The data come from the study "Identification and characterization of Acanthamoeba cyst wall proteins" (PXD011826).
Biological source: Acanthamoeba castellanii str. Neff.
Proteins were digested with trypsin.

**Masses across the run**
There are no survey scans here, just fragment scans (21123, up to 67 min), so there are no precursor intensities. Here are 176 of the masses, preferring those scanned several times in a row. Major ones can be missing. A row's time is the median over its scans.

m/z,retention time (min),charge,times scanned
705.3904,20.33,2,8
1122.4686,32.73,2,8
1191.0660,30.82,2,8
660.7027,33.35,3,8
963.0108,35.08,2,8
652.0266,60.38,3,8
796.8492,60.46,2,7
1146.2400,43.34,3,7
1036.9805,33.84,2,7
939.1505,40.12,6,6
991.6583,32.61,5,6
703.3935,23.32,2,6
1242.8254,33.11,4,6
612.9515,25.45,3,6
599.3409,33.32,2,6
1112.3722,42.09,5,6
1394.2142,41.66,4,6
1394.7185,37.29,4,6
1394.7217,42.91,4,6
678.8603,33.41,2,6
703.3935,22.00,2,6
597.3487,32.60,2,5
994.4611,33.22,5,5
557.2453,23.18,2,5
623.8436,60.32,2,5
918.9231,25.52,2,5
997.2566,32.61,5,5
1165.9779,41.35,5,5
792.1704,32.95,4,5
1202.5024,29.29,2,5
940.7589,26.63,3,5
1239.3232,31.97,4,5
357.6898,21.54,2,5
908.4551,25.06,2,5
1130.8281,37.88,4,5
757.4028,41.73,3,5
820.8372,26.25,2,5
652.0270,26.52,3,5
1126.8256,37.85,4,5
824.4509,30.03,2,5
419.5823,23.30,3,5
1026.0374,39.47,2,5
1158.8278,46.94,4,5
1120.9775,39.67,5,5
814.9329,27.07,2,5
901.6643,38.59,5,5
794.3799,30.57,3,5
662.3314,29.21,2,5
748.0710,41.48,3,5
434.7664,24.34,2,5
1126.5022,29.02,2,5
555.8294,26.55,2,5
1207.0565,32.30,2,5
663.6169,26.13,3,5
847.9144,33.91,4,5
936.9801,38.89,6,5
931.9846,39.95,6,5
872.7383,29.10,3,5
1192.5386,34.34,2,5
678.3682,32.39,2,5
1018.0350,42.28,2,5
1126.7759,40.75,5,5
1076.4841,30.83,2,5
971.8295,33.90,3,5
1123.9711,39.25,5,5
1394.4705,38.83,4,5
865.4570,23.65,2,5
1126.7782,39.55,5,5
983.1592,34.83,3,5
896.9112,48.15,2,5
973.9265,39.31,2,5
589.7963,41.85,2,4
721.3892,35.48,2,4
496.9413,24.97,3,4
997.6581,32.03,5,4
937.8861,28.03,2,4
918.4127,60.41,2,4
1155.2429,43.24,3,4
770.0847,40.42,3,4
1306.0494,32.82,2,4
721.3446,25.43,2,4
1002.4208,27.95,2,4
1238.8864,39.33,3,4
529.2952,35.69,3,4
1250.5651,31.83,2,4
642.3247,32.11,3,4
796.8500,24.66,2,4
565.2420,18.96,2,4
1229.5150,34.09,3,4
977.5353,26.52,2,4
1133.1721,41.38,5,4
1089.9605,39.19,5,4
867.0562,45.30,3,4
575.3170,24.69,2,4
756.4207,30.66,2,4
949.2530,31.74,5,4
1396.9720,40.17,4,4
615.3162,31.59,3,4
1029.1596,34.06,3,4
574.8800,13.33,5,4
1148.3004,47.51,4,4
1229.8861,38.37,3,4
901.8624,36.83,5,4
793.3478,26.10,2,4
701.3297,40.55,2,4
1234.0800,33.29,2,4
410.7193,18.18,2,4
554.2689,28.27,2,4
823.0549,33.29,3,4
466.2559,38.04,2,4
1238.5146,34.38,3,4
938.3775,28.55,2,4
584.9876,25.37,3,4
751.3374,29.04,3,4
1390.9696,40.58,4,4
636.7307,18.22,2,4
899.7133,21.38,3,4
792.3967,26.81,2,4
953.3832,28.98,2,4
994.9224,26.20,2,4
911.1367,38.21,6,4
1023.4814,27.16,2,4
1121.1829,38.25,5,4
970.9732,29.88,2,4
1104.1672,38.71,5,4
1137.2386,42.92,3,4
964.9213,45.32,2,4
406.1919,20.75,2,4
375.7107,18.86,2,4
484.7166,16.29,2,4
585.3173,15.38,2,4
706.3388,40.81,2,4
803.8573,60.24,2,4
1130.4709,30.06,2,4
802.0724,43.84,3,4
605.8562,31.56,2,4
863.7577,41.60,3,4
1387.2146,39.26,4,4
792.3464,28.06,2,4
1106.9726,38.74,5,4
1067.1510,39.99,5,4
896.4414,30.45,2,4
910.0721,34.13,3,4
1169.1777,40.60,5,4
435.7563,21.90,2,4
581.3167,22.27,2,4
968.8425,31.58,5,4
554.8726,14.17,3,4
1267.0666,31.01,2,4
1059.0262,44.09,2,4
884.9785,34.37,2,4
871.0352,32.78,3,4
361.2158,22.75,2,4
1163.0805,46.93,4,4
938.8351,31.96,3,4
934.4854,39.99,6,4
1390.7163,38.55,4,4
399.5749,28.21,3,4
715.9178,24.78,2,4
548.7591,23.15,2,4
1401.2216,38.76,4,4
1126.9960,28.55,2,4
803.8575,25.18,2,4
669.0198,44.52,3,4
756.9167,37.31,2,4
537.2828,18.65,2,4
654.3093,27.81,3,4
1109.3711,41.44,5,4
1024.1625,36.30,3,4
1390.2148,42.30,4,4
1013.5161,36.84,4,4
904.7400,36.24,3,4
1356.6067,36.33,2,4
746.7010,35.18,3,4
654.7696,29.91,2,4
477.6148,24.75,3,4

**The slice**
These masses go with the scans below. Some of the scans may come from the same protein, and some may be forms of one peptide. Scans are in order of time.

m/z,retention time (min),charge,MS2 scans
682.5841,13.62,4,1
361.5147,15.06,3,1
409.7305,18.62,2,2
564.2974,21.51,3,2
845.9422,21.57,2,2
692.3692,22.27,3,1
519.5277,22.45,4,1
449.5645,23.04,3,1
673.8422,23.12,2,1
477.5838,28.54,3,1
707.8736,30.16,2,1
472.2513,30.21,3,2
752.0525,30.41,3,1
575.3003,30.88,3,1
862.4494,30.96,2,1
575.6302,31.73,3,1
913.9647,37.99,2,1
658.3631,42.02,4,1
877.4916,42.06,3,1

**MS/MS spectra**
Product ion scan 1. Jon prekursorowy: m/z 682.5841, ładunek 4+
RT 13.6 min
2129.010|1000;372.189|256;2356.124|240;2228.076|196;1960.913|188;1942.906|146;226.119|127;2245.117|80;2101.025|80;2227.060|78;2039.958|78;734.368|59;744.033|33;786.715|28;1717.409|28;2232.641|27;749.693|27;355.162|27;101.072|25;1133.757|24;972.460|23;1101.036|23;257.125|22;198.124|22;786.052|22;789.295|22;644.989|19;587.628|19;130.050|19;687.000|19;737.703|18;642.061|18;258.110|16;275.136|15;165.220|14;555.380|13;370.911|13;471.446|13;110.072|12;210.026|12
Peak annotations: -
Interpretation: unassigned

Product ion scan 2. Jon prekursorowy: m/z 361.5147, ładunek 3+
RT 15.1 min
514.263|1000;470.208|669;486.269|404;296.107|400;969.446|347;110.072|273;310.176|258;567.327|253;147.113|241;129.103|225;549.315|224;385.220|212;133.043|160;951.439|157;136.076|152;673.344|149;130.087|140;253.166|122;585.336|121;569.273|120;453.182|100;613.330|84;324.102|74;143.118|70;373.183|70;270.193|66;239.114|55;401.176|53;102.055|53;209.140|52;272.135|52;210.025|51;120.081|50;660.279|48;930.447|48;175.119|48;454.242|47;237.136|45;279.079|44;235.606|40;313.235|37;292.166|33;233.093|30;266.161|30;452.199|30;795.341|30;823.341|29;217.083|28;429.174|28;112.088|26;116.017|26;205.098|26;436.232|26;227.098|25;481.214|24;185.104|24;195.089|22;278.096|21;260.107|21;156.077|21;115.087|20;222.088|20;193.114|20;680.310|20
Peak annotations: 147.11 y1; 310.18 y2; 470.21 y3; 235.61 y3(2+); 569.27 y4; 969.45 y7; 270.19 b2; 385.22 b3; 193.11 b3(2+); 514.26 b4; 613.33 b5; 129.10 y1-H2O; 130.09 y1-NH3; 292.17 y2-H2O; 452.20 y3-H2O; 453.18 y3-NH3; 680.31 y5-H2O; 795.34 y6-H2O; 951.44 y7-H2O; 253.17 b2-NH3; 486.27 a4; 585.34 a5; 260.11 int(VC(cam)); 272.14 int(RD); 296.11 int(C(cam)Y-CO); 324.10 int(C(cam)Y); 401.18 int(RDE); 102.06 E immonium; 112.09 R-NH3 immonium; 133.04 C(cam) immonium; 136.08 Y immonium
Interpretation: IRDEVC(cam)YK
Certainty: 99%
Source protein: Uncharacterized protein (ACA1_278090, L8H810)

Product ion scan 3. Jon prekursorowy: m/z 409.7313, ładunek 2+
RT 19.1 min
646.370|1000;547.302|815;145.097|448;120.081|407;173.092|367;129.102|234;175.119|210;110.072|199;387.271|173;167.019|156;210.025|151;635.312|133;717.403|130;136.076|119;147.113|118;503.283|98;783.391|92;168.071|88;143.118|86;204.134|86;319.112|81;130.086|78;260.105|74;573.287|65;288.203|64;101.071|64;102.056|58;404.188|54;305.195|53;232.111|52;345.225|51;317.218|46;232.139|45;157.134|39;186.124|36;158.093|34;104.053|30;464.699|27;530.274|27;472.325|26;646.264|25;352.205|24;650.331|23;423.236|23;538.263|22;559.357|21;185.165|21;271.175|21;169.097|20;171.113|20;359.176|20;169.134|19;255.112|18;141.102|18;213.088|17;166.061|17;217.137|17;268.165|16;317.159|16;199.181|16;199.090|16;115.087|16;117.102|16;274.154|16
Peak annotations: 175.12 y1; 288.20 y2; 387.27 y3; 547.30 y4; 274.15 y4(2+); 646.37 y5; 717.40 y6; 173.09 b2; 158.09 y1-NH3; 271.18 y2-NH3; 530.27 y4-NH3; 145.10 a2; 143.12 int(AV-CO); 171.11 int(AV); 232.11 int(VC(cam)-CO); 260.11 int(VC(cam)); 359.18 int(VC(cam)V)
Interpretation: TAVC(cam)VLR
Certainty: 99%
Source protein: Superoxide dismutase [Cu-Zn] (ACA1_048530, L8GDC4)

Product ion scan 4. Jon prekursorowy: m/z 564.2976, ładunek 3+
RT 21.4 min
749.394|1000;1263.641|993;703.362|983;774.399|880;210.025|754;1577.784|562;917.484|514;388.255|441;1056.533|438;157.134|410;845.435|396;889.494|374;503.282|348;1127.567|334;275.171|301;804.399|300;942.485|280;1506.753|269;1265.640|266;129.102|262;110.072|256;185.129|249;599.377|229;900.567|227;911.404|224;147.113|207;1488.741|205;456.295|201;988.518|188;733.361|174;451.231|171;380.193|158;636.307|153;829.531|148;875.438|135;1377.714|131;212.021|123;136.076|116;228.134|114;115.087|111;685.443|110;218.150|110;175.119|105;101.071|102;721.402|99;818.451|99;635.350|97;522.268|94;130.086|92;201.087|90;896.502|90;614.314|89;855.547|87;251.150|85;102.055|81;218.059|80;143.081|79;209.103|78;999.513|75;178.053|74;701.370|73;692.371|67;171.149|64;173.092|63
Peak annotations: 147.11 y1; 218.15 y2; 275.17 y3; 388.26 y4; 503.28 y5; 703.36 y7; 774.40 y8; 845.44 y9; 942.49 y10; 999.51 y11; 1056.53 y12; 1127.57 y13; 1377.71 y15; 1506.75 y16; 1577.78 y17; 185.13 b2; 635.35 b6; 692.37 b7; 749.39 b8; 917.48 b10; 988.52 b11; 129.10 y1-H2O; 130.09 y1-NH3; 614.31 y6-H2O; 1488.74 y16-H2O; 157.13 a2; 721.40 a8; 889.49 a10; 115.09 int(AA-CO); 143.08 int(AA); 173.09 int(AE-CO); 201.09 int(AE); 209.10 int(HA); 251.15 int(LH); 380.19 int(ELH); 451.23 int(AELH); 102.06 E immonium; 110.07 H immonium
Interpretation: LAELHAGGPAAAEDLGAK
Certainty: 99%
Source protein: Small ribosomal subunit protein eS1 (ACA1_220040, L8GQT3)

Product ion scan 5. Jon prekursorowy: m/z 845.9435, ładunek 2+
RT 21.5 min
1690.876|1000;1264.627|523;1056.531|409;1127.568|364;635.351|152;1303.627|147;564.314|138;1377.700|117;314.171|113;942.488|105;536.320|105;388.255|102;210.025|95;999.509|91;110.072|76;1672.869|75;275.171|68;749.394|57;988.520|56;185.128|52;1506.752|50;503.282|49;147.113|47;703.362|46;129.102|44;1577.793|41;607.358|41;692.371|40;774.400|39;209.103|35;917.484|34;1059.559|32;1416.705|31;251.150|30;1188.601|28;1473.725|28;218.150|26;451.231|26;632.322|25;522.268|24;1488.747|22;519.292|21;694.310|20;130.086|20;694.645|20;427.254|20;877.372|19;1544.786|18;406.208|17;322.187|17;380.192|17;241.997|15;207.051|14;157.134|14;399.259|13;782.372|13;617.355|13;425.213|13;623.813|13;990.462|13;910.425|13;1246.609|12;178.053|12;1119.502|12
Same neutral mass as scan 4, in a different charge state and at about the same time. Recurring here: scan 4's y8, y10, y11, y12, y13, y15, y16 and y17.
Peak annotations: 147.11 y1; 218.15 y2; 275.17 y3; 388.26 y4; 503.28 y5; 632.32 y6; 703.36 y7; 774.40 y8; 942.49 y10; 999.51 y11; 1056.53 y12; 1127.57 y13; 1264.63 y14; 1377.70 y15; 1506.75 y16; 1577.79 y17; 185.13 b2; 314.17 b3; 427.25 b4; 564.31 b5; 635.35 b6; 692.37 b7; 749.39 b8; 917.48 b10; 988.52 b11; 1059.56 b12; 1188.60 b13; 1303.63 b14; 1416.71 b15; 1473.73 b16; 129.10 y1-H2O; 130.09 y1-NH3; 1246.61 y14-H2O; 623.81 y14-H2O(2+); 1488.75 y16-H2O; 157.13 a2; 399.26 a4; 536.32 a5; 607.36 a6; 1690.88 p; 209.10 int(HA); 251.15 int(LH); 322.19 int(LHA); 380.19 int(ELH); 451.23 int(AELH); 110.07 H immonium
Interpretation: LAELHAGGPAAAEDLGAK
Certainty: 99%
Source protein: Small ribosomal subunit protein eS1 (ACA1_220040, L8GQT3)

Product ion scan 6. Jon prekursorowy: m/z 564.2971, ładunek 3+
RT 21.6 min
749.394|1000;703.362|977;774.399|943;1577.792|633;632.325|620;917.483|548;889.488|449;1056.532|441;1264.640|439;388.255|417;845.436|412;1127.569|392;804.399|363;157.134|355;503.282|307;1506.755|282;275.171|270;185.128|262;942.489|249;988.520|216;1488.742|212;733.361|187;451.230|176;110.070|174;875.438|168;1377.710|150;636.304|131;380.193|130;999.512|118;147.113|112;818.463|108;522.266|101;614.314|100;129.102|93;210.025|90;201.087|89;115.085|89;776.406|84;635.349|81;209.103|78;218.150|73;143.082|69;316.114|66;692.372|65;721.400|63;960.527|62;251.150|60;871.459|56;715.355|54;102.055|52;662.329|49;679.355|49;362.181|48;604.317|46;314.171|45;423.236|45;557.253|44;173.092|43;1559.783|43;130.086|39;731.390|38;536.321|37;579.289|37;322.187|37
The same precursor as scan 4 and at about the same time. The peaks in common include that scan's y9, y10, y11, y12, y13, y15, y16 and y17.
Peak annotations: 147.11 y1; 218.15 y2; 275.17 y3; 388.26 y4; 503.28 y5; 632.33 y6; 703.36 y7; 774.40 y8; 845.44 y9; 942.49 y10; 999.51 y11; 1056.53 y12; 1127.57 y13; 1377.71 y15; 1506.76 y16; 1577.79 y17; 185.13 b2; 314.17 b3; 635.35 b6; 692.37 b7; 749.39 b8; 917.48 b10; 988.52 b11; 129.10 y1-H2O; 130.09 y1-NH3; 614.31 y6-H2O; 1488.74 y16-H2O; 1559.78 y17-H2O; 731.39 b8-H2O; 157.13 a2; 721.40 a8; 889.49 a10; 960.53 a11; 115.09 int(AA-CO); 143.08 int(AA); 173.09 int(AE-CO); 201.09 int(AE); 209.10 int(HA); 251.15 int(LH); 316.11 int(AED); 322.19 int(LHA); 362.18 int(ELH-H2O); 380.19 int(ELH); 451.23 int(AELH); 102.06 E immonium; 110.07 H immonium
Interpretation: LAELHAGGPAAAEDLGAK
Certainty: 99%
Source protein: Small ribosomal subunit protein eS1 (ACA1_220040, L8GQT3)

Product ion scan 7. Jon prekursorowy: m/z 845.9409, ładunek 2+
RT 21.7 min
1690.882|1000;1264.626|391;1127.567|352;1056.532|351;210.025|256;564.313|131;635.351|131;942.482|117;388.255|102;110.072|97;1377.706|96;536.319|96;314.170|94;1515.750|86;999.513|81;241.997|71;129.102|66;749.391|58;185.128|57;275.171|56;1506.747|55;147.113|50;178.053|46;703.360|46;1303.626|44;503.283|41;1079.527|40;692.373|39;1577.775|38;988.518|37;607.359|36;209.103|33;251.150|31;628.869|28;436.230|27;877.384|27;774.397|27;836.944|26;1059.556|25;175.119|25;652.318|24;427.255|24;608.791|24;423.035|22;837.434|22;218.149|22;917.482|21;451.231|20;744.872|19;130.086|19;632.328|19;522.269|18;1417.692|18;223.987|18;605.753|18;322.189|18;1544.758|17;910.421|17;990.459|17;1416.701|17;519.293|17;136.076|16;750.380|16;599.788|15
The same neutral mass as scan 6, in a different charge state and at about the same time. Shared peaks include scan 6's y8, y10, y11, y12, y13, y15, y16 and y17.
Peak annotations: 147.11 y1; 218.15 y2; 275.17 y3; 388.26 y4; 503.28 y5; 632.33 y6; 703.36 y7; 774.40 y8; 942.48 y10; 999.51 y11; 1056.53 y12; 1127.57 y13; 1264.63 y14; 1377.71 y15; 1506.75 y16; 1577.78 y17; 185.13 b2; 314.17 b3; 427.26 b4; 564.31 b5; 635.35 b6; 692.37 b7; 749.39 b8; 917.48 b10; 988.52 b11; 1059.56 b12; 1303.63 b14; 652.32 b14(2+); 1416.70 b15; 1544.76 b17; 129.10 y1-H2O; 130.09 y1-NH3; 744.87 y16-H2O(2+); 536.32 a5; 607.36 a6; 837.43 p-NH3(2+); 1690.88 p; 209.10 int(HA); 251.15 int(LH); 322.19 int(LHA); 451.23 int(AELH); 110.07 H immonium
Interpretation: LAELHAGGPAAAEDLGAK
Certainty: 99%
Source protein: Small ribosomal subunit protein eS1 (ACA1_220040, L8GQT3)

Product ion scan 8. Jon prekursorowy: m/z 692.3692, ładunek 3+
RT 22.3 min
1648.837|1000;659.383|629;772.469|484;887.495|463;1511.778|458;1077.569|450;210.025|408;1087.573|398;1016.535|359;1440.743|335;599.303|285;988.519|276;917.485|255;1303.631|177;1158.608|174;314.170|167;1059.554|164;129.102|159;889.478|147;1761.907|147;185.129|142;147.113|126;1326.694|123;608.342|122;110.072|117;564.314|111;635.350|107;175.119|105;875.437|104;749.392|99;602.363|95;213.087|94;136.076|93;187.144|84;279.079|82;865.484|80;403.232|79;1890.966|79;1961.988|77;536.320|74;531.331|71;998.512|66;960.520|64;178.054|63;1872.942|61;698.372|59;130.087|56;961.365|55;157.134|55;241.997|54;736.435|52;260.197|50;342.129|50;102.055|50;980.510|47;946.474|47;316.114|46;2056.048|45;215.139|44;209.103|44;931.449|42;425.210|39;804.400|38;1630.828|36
Against scan 5, the neutral mass is about 384.21 Da heavier. Recurring here: that scan's b3, b5, b6, b8, b10, b11, b12 and b14. Moved by the same mass: scan 5's y1 to 531.33 (y4 here), y2 to 602.36 (y5 here), y3 to 659.38 (y6 here), y4 to 772.47 (y7 here), y5 to 887.50 (y8 here).
Peak annotations: 175.12 y1; 403.23 y3; 531.33 y4; 602.36 y5; 659.38 y6; 772.47 y7; 887.50 y8; 1016.54 y9; 1087.57 y10; 1158.61 y11; 1326.69 y13; 1440.74 y15; 1511.78 y16; 1648.84 y17; 1761.91 y18; 1890.97 y19; 1961.99 y20; 185.13 b2; 314.17 b3; 564.31 b5; 635.35 b6; 749.39 b8; 917.49 b10; 988.52 b11; 1059.55 b12; 1303.63 b14; 1630.83 y17-H2O; 1872.94 y19-H2O; 157.13 a2; 536.32 a5; 960.52 a11; 209.10 int(HA); 316.11 int(AED); 102.06 E immonium; 110.07 H immonium
Interpretation: LAELHAGGPAAAEDLGAKVER
Certainty: 99%
Source protein: Small ribosomal subunit protein eS1 (ACA1_220040, L8GQT3)

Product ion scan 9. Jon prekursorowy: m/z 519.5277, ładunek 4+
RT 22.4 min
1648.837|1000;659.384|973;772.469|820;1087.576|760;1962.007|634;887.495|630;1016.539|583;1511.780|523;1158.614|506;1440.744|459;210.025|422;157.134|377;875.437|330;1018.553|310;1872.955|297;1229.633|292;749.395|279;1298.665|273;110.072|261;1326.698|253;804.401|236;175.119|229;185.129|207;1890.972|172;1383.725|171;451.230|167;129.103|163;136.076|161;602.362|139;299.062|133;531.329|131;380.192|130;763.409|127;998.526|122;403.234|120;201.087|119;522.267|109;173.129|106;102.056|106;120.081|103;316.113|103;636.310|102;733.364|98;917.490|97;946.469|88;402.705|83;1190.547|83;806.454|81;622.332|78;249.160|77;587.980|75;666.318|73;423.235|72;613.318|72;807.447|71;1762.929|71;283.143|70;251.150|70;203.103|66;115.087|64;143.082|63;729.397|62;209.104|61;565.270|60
The same neutral mass as scan 8, at another charge and at about the same time. Recurring here: that scan's y10, y11, y13, y15, y16, y17, y19 and y20.
Peak annotations: 175.12 y1; 403.23 y3; 531.33 y4; 602.36 y5; 659.38 y6; 772.47 y7; 887.50 y8; 1016.54 y9; 1087.58 y10; 1158.61 y11; 1326.70 y13; 1383.73 y14; 1440.74 y15; 1511.78 y16; 1648.84 y17; 587.98 y18(3+); 1890.97 y19; 1962.01 y20; 185.13 b2; 749.40 b8; 917.49 b10; 998.53 y9-H2O; 1872.96 y19-H2O; 157.13 a2; 115.09 int(AA-CO); 143.08 int(AA); 201.09 int(AE); 209.10 int(HA); 251.15 int(LH); 316.11 int(AED); 380.19 int(ELH); 451.23 int(AELH); 102.06 E immonium; 110.07 H immonium
Interpretation: LAELHAGGPAAAEDLGAKVER
Certainty: 99%
Source protein: Small ribosomal subunit protein eS1 (ACA1_220040, L8GQT3)

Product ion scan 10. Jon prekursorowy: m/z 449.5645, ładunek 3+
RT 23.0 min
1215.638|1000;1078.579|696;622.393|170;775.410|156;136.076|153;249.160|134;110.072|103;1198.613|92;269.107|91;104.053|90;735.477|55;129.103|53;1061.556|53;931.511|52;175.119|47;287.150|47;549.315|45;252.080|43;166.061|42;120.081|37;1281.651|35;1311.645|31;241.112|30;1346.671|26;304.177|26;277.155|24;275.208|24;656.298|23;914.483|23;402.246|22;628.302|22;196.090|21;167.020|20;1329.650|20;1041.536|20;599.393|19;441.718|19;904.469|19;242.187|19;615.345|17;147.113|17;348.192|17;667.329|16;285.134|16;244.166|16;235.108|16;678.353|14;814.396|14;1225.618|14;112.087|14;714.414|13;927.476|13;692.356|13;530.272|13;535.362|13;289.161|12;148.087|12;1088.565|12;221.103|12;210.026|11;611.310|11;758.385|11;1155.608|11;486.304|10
Peak annotations: 175.12 y1; 289.16 y2; 402.25 y3; 549.32 y4; 678.35 y5; 775.41 y6; 931.51 y7; 1078.58 y8; 1215.64 y9; 269.11 b2; 758.39 y6-NH3; 914.48 y7-NH3; 1061.56 y8-NH3; 1198.61 y9-NH3; 241.11 a2; 1346.67 p; 285.13 int(HF); 304.18 int(FR); 530.27 int(FRPE); 104.05 M immonium; 110.07 H immonium; 112.09 R-NH3 immonium; 120.08 F immonium
Interpretation: MHFRPEFLNR
Certainty: 99%
Source protein: ATPase family associated with various cellular activities (AAA) domain containing protein (ACA1_140060, L8GGQ0)

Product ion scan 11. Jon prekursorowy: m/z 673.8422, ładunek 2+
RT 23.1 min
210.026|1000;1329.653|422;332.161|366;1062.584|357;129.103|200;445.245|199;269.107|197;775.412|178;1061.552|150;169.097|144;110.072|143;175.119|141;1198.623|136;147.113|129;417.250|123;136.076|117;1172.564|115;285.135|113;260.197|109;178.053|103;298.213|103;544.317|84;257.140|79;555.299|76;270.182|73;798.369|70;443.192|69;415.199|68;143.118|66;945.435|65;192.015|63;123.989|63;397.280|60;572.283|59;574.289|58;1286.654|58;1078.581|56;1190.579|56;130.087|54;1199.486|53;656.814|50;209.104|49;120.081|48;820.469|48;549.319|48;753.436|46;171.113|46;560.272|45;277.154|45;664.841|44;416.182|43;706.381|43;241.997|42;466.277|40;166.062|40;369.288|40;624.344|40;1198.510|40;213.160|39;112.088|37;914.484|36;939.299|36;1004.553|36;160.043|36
The same neutral mass as scan 10, at another charge and at about the same time. The peaks in common include scan 10's b2, y1, y4, y6 and y8.
Peak annotations: 175.12 y1; 549.32 y4; 775.41 y6; 1078.58 y8; 269.11 b2; 416.18 b3; 572.28 b4; 798.37 b6; 945.44 b7; 1172.56 b9; 914.48 y7-NH3; 1061.55 y8-NH3; 1198.62 y9-NH3; 664.84 p-H2O(2+); 110.07 H immonium; 112.09 R-NH3 immonium; 120.08 F immonium
Interpretation: MHFRPEFLNR
Certainty: 99%
Source protein: ATPase family associated with various cellular activities (AAA) domain containing protein (ACA1_140060, L8GGQ0)

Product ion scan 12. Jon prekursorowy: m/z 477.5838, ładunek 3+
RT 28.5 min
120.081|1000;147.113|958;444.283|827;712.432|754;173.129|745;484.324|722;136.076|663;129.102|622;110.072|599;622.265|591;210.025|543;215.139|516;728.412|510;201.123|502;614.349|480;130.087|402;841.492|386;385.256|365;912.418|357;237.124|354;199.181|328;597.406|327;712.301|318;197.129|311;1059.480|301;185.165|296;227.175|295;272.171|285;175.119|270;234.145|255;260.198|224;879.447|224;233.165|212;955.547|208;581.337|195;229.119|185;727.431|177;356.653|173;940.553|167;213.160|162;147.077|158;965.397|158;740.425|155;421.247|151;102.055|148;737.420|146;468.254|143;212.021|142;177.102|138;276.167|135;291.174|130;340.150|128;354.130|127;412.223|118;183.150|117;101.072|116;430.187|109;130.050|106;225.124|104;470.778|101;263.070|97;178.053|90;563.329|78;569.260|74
Peak annotations: 147.11 y1; 234.15 y2; 444.28 y4; 581.34 y5; 291.17 y5(2+); 728.41 y6; 841.49 y7; 421.25 y7(2+); 940.55 y8; 470.78 y8(2+); 263.07 b2; 129.10 y1-H2O; 130.09 y1-NH3; 563.33 y5-H2O; 110.07 H immonium; 120.08 F immonium
Interpretation: M(ox)DDIVIFHPLSK
Certainty: 99%
Source protein: ATPase family associated with various cellular activities (AAA) domain containing protein (ACA1_140060, L8GGQ0)

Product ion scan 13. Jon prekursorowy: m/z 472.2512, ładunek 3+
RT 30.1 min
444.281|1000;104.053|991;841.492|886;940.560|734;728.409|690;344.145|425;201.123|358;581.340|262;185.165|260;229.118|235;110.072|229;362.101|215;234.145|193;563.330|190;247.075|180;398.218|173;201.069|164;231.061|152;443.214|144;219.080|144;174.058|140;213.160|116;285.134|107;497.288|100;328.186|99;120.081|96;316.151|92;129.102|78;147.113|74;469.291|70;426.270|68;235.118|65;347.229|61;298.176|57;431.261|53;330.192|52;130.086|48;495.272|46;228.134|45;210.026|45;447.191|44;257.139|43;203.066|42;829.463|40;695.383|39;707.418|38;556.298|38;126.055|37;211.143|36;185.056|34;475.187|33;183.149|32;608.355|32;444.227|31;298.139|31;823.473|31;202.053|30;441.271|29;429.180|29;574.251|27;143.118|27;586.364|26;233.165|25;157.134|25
Compared with scan 12, the neutral mass is about 16.00 Da lighter. The peaks in common include that scan's y1, y2, y4, y5, y6, y7 and y8. Moved by the same mass: that scan's b2 to 247.08.
Peak annotations: 147.11 y1; 234.15 y2; 347.23 y3; 444.28 y4; 581.34 y5; 728.41 y6; 841.49 y7; 940.56 y8; 247.08 b2; 362.10 b3; 475.19 b4; 574.25 b5; 129.10 y1-H2O; 130.09 y1-NH3; 426.27 y4-H2O; 563.33 y5-H2O; 219.08 a2; 447.19 a4; 183.15 int(PL-CO); 185.17 int(IV-CO); 201.12 int(LS); 203.07 int(DD-CO); 211.14 int(PL); 213.16 int(IV); 229.12 int(DI); 231.06 int(DD); 235.12 int(HP); 257.14 int(FH-CO); 285.13 int(FH); 298.18 int(PLS); 328.19 int(DIV); 344.15 int(DDI); 398.22 int(IFH); 441.27 int(DIVI); 443.21 int(DDIV); 495.27 int(IFHP); 497.29 int(VIFH); 104.05 M immonium; 110.07 H immonium; 120.08 F immonium
Interpretation: MDDIVIFHPLSK
Certainty: 99%
Source protein: ATPase family associated with various cellular activities (AAA) domain containing protein (ACA1_140060, L8GGQ0)

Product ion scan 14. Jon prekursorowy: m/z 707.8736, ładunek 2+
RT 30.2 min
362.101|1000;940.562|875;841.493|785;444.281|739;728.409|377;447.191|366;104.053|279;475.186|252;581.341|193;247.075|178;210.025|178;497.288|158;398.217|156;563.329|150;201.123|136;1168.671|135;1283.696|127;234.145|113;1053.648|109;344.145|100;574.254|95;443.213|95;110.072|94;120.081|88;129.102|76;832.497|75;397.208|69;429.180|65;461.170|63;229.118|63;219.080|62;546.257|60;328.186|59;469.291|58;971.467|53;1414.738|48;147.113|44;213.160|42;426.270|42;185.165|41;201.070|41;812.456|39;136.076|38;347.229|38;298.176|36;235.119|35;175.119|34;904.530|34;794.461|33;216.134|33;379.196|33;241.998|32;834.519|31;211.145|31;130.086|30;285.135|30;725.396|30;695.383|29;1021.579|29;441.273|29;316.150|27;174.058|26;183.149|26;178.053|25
Same neutral mass as scan 13, in a different charge state and at about the same time. Recurring here: scan 13's y1, y2, y3, y4, y5, y6, y7 and y8.
Peak annotations: 147.11 y1; 234.15 y2; 347.23 y3; 444.28 y4; 581.34 y5; 728.41 y6; 841.49 y7; 940.56 y8; 1053.65 y9; 1168.67 y10; 1283.70 y11; 247.08 b2; 362.10 b3; 475.19 b4; 574.25 b5; 971.47 b8; 129.10 y1-H2O; 130.09 y1-NH3; 216.13 y2-H2O; 426.27 y4-H2O; 563.33 y5-H2O; 219.08 a2; 447.19 a4; 546.26 a5; 1414.74 p; 183.15 int(PL-CO); 185.17 int(IV-CO); 201.12 int(LS); 211.15 int(PL); 213.16 int(IV); 229.12 int(DI); 235.12 int(HP); 285.14 int(FH); 298.18 int(PLS); 328.19 int(DIV); 344.15 int(DDI); 398.22 int(IFH); 441.27 int(DIVI); 443.21 int(DDIV); 497.29 int(VIFH); 104.05 M immonium; 110.07 H immonium; 120.08 F immonium
Interpretation: MDDIVIFHPLSK
Certainty: 99%
Source protein: ATPase family associated with various cellular activities (AAA) domain containing protein (ACA1_140060, L8GGQ0)

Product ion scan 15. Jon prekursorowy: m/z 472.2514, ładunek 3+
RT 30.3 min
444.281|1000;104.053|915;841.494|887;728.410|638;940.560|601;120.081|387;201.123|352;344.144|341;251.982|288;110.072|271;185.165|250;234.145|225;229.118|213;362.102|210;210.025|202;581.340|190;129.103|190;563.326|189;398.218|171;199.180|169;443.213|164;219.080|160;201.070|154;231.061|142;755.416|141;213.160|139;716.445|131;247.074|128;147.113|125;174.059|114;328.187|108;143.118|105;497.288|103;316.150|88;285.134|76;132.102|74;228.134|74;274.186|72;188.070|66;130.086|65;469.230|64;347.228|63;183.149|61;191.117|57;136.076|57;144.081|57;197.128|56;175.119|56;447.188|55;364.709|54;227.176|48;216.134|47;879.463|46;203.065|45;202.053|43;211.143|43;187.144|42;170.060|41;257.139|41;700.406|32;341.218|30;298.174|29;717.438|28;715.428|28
The same neutral mass as scan 14, at another charge and at about the same time. Recurring here: that scan's y1, y2, y3, y4, y5, y6, y7 and y8.
Peak annotations: 147.11 y1; 234.15 y2; 347.23 y3; 444.28 y4; 581.34 y5; 728.41 y6; 364.71 y6(2+); 841.49 y7; 940.56 y8; 247.07 b2; 362.10 b3; 129.10 y1-H2O; 130.09 y1-NH3; 216.13 y2-H2O; 563.33 y5-H2O; 219.08 a2; 183.15 int(PL-CO); 185.17 int(IV-CO); 201.12 int(LS); 203.07 int(DD-CO); 211.14 int(PL); 213.16 int(IV); 229.12 int(DI); 231.06 int(DD); 257.14 int(FH-CO); 285.13 int(FH); 298.17 int(PLS); 328.19 int(DIV); 344.14 int(DDI); 398.22 int(IFH); 443.21 int(DDIV); 497.29 int(VIFH); 104.05 M immonium; 110.07 H immonium; 120.08 F immonium
Interpretation: MDDIVIFHPLSK
Certainty: 99%
Source protein: ATPase family associated with various cellular activities (AAA) domain containing protein (ACA1_140060, L8GGQ0)

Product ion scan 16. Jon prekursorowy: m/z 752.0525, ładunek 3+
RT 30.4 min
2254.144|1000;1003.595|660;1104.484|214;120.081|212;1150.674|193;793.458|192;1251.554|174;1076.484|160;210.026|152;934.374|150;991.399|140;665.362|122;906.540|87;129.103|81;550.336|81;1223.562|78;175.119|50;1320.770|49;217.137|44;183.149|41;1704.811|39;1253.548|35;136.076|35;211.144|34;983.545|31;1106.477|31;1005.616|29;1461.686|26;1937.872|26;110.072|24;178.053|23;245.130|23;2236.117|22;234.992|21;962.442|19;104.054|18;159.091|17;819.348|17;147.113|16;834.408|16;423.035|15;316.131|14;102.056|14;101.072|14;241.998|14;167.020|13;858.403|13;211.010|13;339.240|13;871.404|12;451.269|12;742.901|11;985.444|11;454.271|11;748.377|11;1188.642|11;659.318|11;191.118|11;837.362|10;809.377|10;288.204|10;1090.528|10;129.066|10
Peak annotations: 175.12 y1; 288.20 y2; 451.27 y3; 550.34 y4; 665.36 y5; 793.46 y6; 906.54 y7; 1003.60 y8; 1150.67 y9; 1320.77 y11; 245.13 b2; 659.32 b5; 819.35 b6; 934.37 b7; 991.40 b8; 1104.48 b9; 1251.55 b10; 1461.69 b12; 1704.81 b14; 217.14 a2; 1076.48 a9; 1223.56 a10; 2254.14 p; 183.15 int(PL-CO); 211.14 int(PL); 339.24 int(PLK); 102.06 E immonium; 104.05 M immonium; 120.08 F immonium; 136.08 Y immonium
Interpretation: MIEREC(cam)N(deam)GIFPLKDVYIR
Certainty: 99%
Source protein: Small ribosomal subunit protein eS1 (ACA1_220040, L8GQT3)

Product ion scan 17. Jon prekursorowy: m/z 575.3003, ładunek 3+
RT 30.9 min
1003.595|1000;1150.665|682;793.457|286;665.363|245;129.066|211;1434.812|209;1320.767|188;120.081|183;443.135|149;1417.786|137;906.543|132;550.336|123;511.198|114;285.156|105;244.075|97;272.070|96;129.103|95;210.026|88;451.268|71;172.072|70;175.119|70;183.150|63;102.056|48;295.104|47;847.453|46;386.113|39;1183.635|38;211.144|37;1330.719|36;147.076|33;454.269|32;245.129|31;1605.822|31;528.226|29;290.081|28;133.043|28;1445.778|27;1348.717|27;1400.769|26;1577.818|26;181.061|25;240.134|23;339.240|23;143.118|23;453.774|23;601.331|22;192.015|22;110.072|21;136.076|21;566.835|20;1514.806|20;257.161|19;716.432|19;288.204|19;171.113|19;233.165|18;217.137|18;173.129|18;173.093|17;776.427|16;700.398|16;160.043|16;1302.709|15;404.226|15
Compared with scan 16, the neutral mass is about 530.26 Da lighter. The peaks in common include scan 16's y3, y4, y5, y6, y7, y8, y9 and y11.
Peak annotations: 175.12 y1; 288.20 y2; 451.27 y3; 550.34 y4; 665.36 y5; 793.46 y6; 906.54 y7; 453.77 y7(2+); 1003.60 y8; 1150.67 y9; 1320.77 y11; 1434.81 y12; 290.08 b2; 776.43 y6-NH3; 566.84 y9-H2O(2+); 1417.79 y12-NH3; 1577.82 y13-NH3; 272.07 b2-H2O; 386.11 b3-H2O; 443.14 b4-H2O; 102.06 a1; 143.12 int(GI-CO); 171.11 int(GI); 172.07 int(NG); 183.15 int(PL-CO); 211.14 int(PL); 245.13 int(FP); 285.16 int(NGI); 339.24 int(PLK); 454.27 int(PLKD); 120.08 F immonium; 133.04 C(cam) immonium; 136.08 Y immonium
Interpretation: EC(cam)NGIFPLKDVYIR
Certainty: 99%
Source protein: Small ribosomal subunit protein eS1 (ACA1_220040, L8GQT3)

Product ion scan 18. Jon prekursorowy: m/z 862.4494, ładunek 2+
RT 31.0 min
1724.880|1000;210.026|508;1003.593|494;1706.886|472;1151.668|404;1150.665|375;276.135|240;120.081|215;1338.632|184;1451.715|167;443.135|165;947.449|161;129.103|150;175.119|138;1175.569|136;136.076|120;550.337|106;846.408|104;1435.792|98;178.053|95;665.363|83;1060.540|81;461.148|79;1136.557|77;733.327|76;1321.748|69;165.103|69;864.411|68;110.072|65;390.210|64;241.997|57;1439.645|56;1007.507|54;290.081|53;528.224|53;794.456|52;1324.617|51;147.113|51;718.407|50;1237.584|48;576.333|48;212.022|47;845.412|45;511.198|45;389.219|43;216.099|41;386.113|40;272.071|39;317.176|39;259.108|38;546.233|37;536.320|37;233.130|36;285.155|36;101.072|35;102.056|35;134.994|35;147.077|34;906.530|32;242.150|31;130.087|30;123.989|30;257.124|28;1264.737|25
Same neutral mass as scan 17, at another charge and at about the same time. Shared peaks include scan 17's b2, y1, y4, y5, y8 and y9.
Peak annotations: 175.12 y1; 550.34 y4; 665.36 y5; 1003.59 y8; 1150.67 y9; 290.08 b2; 461.15 b4; 272.07 b2-H2O; 386.11 b3-H2O; 443.14 b4-H2O; 102.06 a1; 285.16 int(NGI); 120.08 F immonium; 136.08 Y immonium; 1151.67 y9 iso1
Interpretation: EC(cam)NGIFPLKDVYIR
Certainty: 99%
Source protein: Small ribosomal subunit protein eS1 (ACA1_220040, L8GQT3)

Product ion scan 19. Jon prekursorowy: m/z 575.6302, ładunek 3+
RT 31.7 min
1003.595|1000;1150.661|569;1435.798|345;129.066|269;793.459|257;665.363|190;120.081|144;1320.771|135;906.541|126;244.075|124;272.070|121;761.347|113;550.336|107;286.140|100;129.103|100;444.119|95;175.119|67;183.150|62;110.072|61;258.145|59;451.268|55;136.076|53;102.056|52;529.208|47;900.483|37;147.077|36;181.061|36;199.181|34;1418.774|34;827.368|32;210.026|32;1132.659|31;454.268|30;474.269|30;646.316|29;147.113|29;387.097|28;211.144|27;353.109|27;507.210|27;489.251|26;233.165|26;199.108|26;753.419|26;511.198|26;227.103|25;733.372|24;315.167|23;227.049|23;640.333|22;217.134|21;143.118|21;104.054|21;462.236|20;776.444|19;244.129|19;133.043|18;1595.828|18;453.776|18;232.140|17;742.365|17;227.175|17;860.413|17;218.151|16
Against scan 18, this peptide measures about 0.98 Da heavier. The peaks in common include that scan's y1, y4, y5, y8 and y9.
Peak annotations: 175.12 y1; 451.27 y3; 550.34 y4; 665.36 y5; 793.46 y6; 906.54 y7; 453.78 y7(2+); 1003.60 y8; 1150.66 y9; 1320.77 y11; 1435.80 y12; 1595.83 y13; 1132.66 y9-H2O; 1418.77 y12-NH3; 272.07 b2-H2O; 387.10 b3-H2O; 444.12 b4-H2O; 102.06 a1; 183.15 int(PL-CO); 211.14 int(PL); 244.13 int(KD); 286.14 int(N(deam)GI); 454.27 int(PLKD); 120.08 F immonium; 133.04 C(cam) immonium; 136.08 Y immonium
Interpretation: EC(cam)N(deam)GIFPLKDVYIR
Certainty: 90%
Source protein: Small ribosomal subunit protein eS1 (ACA1_220040, L8GQT3)

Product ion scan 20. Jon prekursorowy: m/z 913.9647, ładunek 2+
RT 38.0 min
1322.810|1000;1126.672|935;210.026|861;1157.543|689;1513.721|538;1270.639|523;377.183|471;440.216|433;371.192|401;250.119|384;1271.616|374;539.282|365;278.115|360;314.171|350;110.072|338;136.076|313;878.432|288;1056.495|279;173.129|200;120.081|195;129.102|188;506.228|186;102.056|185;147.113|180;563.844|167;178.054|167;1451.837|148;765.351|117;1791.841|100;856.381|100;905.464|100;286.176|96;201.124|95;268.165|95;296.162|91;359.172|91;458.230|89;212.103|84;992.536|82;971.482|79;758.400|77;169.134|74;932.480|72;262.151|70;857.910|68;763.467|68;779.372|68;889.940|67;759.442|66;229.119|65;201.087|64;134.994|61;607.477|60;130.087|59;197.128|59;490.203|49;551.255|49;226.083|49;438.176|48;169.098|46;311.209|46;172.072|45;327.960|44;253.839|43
Peak annotations: 147.11 y1; 856.38 y6; 1056.50 y8; 1157.54 y9; 1270.64 y10; 201.09 b2; 314.17 b3; 371.19 b4; 458.23 b5; 129.10 y1-H2O; 130.09 y1-NH3; 296.16 b3-H2O; 440.22 b5-H2O; 539.28 b6-H2O; 286.18 a3; 905.46 p-NH3(2+); 102.06 E immonium; 136.08 Y immonium
Interpretation: (ac)-ASIGSVLTSLC(cam)EEYKK
Certainty: 99%
Source protein: Dolichyl-diphosphooligosaccharide--protein glycosyltransferase subunit OST2 (ACA1_153660, L8HID2)

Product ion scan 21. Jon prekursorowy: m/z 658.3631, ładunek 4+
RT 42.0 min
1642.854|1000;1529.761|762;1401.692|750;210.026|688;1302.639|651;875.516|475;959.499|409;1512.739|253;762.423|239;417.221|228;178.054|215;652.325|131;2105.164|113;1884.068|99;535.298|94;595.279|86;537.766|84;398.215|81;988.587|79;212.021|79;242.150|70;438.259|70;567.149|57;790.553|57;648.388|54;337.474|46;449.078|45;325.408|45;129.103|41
Peak annotations: 417.22 y4; 959.50 y9; 537.77 y10(2+); 595.28 y11(2+); 1302.64 y12; 1401.69 y13; 1529.76 y14; 1642.85 y15; 535.30 b5; 648.39 b6; 762.42 b7; 875.52 b8; 438.26 b8(2+); 988.59 b9; 1512.74 y14-NH3; 242.15 int(LQ)
Interpretation: AHVQVLNILLQVLDDGRLTDGQGR
Certainty: 99%
Source protein: ATPase family associated with various cellular activities (AAA) domain containing protein (ACA1_140060, L8GGQ0)

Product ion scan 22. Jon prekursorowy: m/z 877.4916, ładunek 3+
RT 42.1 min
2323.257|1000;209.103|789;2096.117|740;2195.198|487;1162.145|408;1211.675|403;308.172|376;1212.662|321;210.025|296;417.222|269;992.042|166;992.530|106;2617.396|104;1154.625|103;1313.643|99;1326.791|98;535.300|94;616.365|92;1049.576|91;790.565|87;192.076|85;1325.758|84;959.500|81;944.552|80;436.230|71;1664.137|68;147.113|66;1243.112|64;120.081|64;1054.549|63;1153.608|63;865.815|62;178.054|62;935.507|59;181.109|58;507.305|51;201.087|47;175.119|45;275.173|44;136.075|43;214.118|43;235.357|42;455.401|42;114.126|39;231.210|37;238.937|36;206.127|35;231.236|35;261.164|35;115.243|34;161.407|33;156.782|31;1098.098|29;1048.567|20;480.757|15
Same neutral mass as scan 21, in a different charge state and at about the same time. Recurring here: that scan's b5, y4 and y9.
Peak annotations: 175.12 y1; 417.22 y4; 959.50 y9; 992.04 y18(2+); 2096.12 y19; 1048.57 y19(2+); 2195.20 y20; 1098.10 y20(2+); 2323.26 y21; 1162.15 y21(2+); 1211.68 y22(2+); 209.10 b2; 308.17 b3; 436.23 b4; 535.30 b5; 1153.61 y21-NH3(2+); 181.11 a2; 507.31 a5
Interpretation: AHVQVLNILLQVLDDGRLTDGQGR
Certainty: 90%
Source protein: ATPase family associated with various cellular activities (AAA) domain containing protein (ACA1_140060, L8GGQ0)

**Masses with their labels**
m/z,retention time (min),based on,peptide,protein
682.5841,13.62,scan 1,unassigned,-
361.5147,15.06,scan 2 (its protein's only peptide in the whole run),IRDEVC(cam)YK,Uncharacterized protein (L8H810) (rests on one peptide)
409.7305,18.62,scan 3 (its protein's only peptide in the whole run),TAVC(cam)VLR,Superoxide dismutase [Cu-Zn] (L8GDC4) (rests on one peptide)
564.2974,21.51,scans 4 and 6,LAELHAGGPAAAEDLGAK,Small ribosomal subunit protein eS1 (L8GQT3)
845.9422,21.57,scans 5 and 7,LAELHAGGPAAAEDLGAK,Small ribosomal subunit protein eS1 (L8GQT3)
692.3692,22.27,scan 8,LAELHAGGPAAAEDLGAKVER,Small ribosomal subunit protein eS1 (L8GQT3)
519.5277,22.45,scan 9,LAELHAGGPAAAEDLGAKVER,Small ribosomal subunit protein eS1 (L8GQT3)
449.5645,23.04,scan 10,MHFRPEFLNR,ATPase family associated with various cellular activities (AAA) domain containing protein (L8GGQ0)
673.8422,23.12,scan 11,MHFRPEFLNR,ATPase family associated with various cellular activities (AAA) domain containing protein (L8GGQ0)
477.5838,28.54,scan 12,M(ox)DDIVIFHPLSK,ATPase family associated with various cellular activities (AAA) domain containing protein (L8GGQ0)
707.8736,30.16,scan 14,MDDIVIFHPLSK,ATPase family associated with various cellular activities (AAA) domain containing protein (L8GGQ0)
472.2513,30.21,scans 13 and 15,MDDIVIFHPLSK,ATPase family associated with various cellular activities (AAA) domain containing protein (L8GGQ0)
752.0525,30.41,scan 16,MIEREC(cam)N(deam)GIFPLKDVYIR,Small ribosomal subunit protein eS1 (L8GQT3)
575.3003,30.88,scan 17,EC(cam)NGIFPLKDVYIR,Small ribosomal subunit protein eS1 (L8GQT3)
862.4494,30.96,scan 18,EC(cam)NGIFPLKDVYIR,Small ribosomal subunit protein eS1 (L8GQT3)
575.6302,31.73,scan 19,EC(cam)N(deam)GIFPLKDVYIR,Small ribosomal subunit protein eS1 (L8GQT3)
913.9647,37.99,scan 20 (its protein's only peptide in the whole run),(ac)-ASIGSVLTSLC(cam)EEYKK,Dolichyl-diphosphooligosaccharide--protein glycosyltransferase subunit OST2 (L8HID2) (rests on one peptide)
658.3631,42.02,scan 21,AHVQVLNILLQVLDDGRLTDGQGR,ATPase family associated with various cellular activities (AAA) domain containing protein (L8GGQ0)
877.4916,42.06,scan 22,AHVQVLNILLQVLDDGRLTDGQGR,ATPase family associated with various cellular activities (AAA) domain containing protein (L8GGQ0)

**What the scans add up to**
- Scans 4, 5, 6, 7, 8, 9, 16, 17, 18 and 19: 4 peptides of Small ribosomal subunit protein eS1 (ACA1_220040, L8GQT3). These scans cover residues 197-214 and 229-249 of its 259 residues.
- Scans 10, 11, 12, 13, 14, 15, 21 and 22: 3 peptides of ATPase family associated with various cellular activities (AAA) domain containing protein (ACA1_140060, L8GGQ0). These scans cover residues 107-130 and 174-195 of its 326 residues.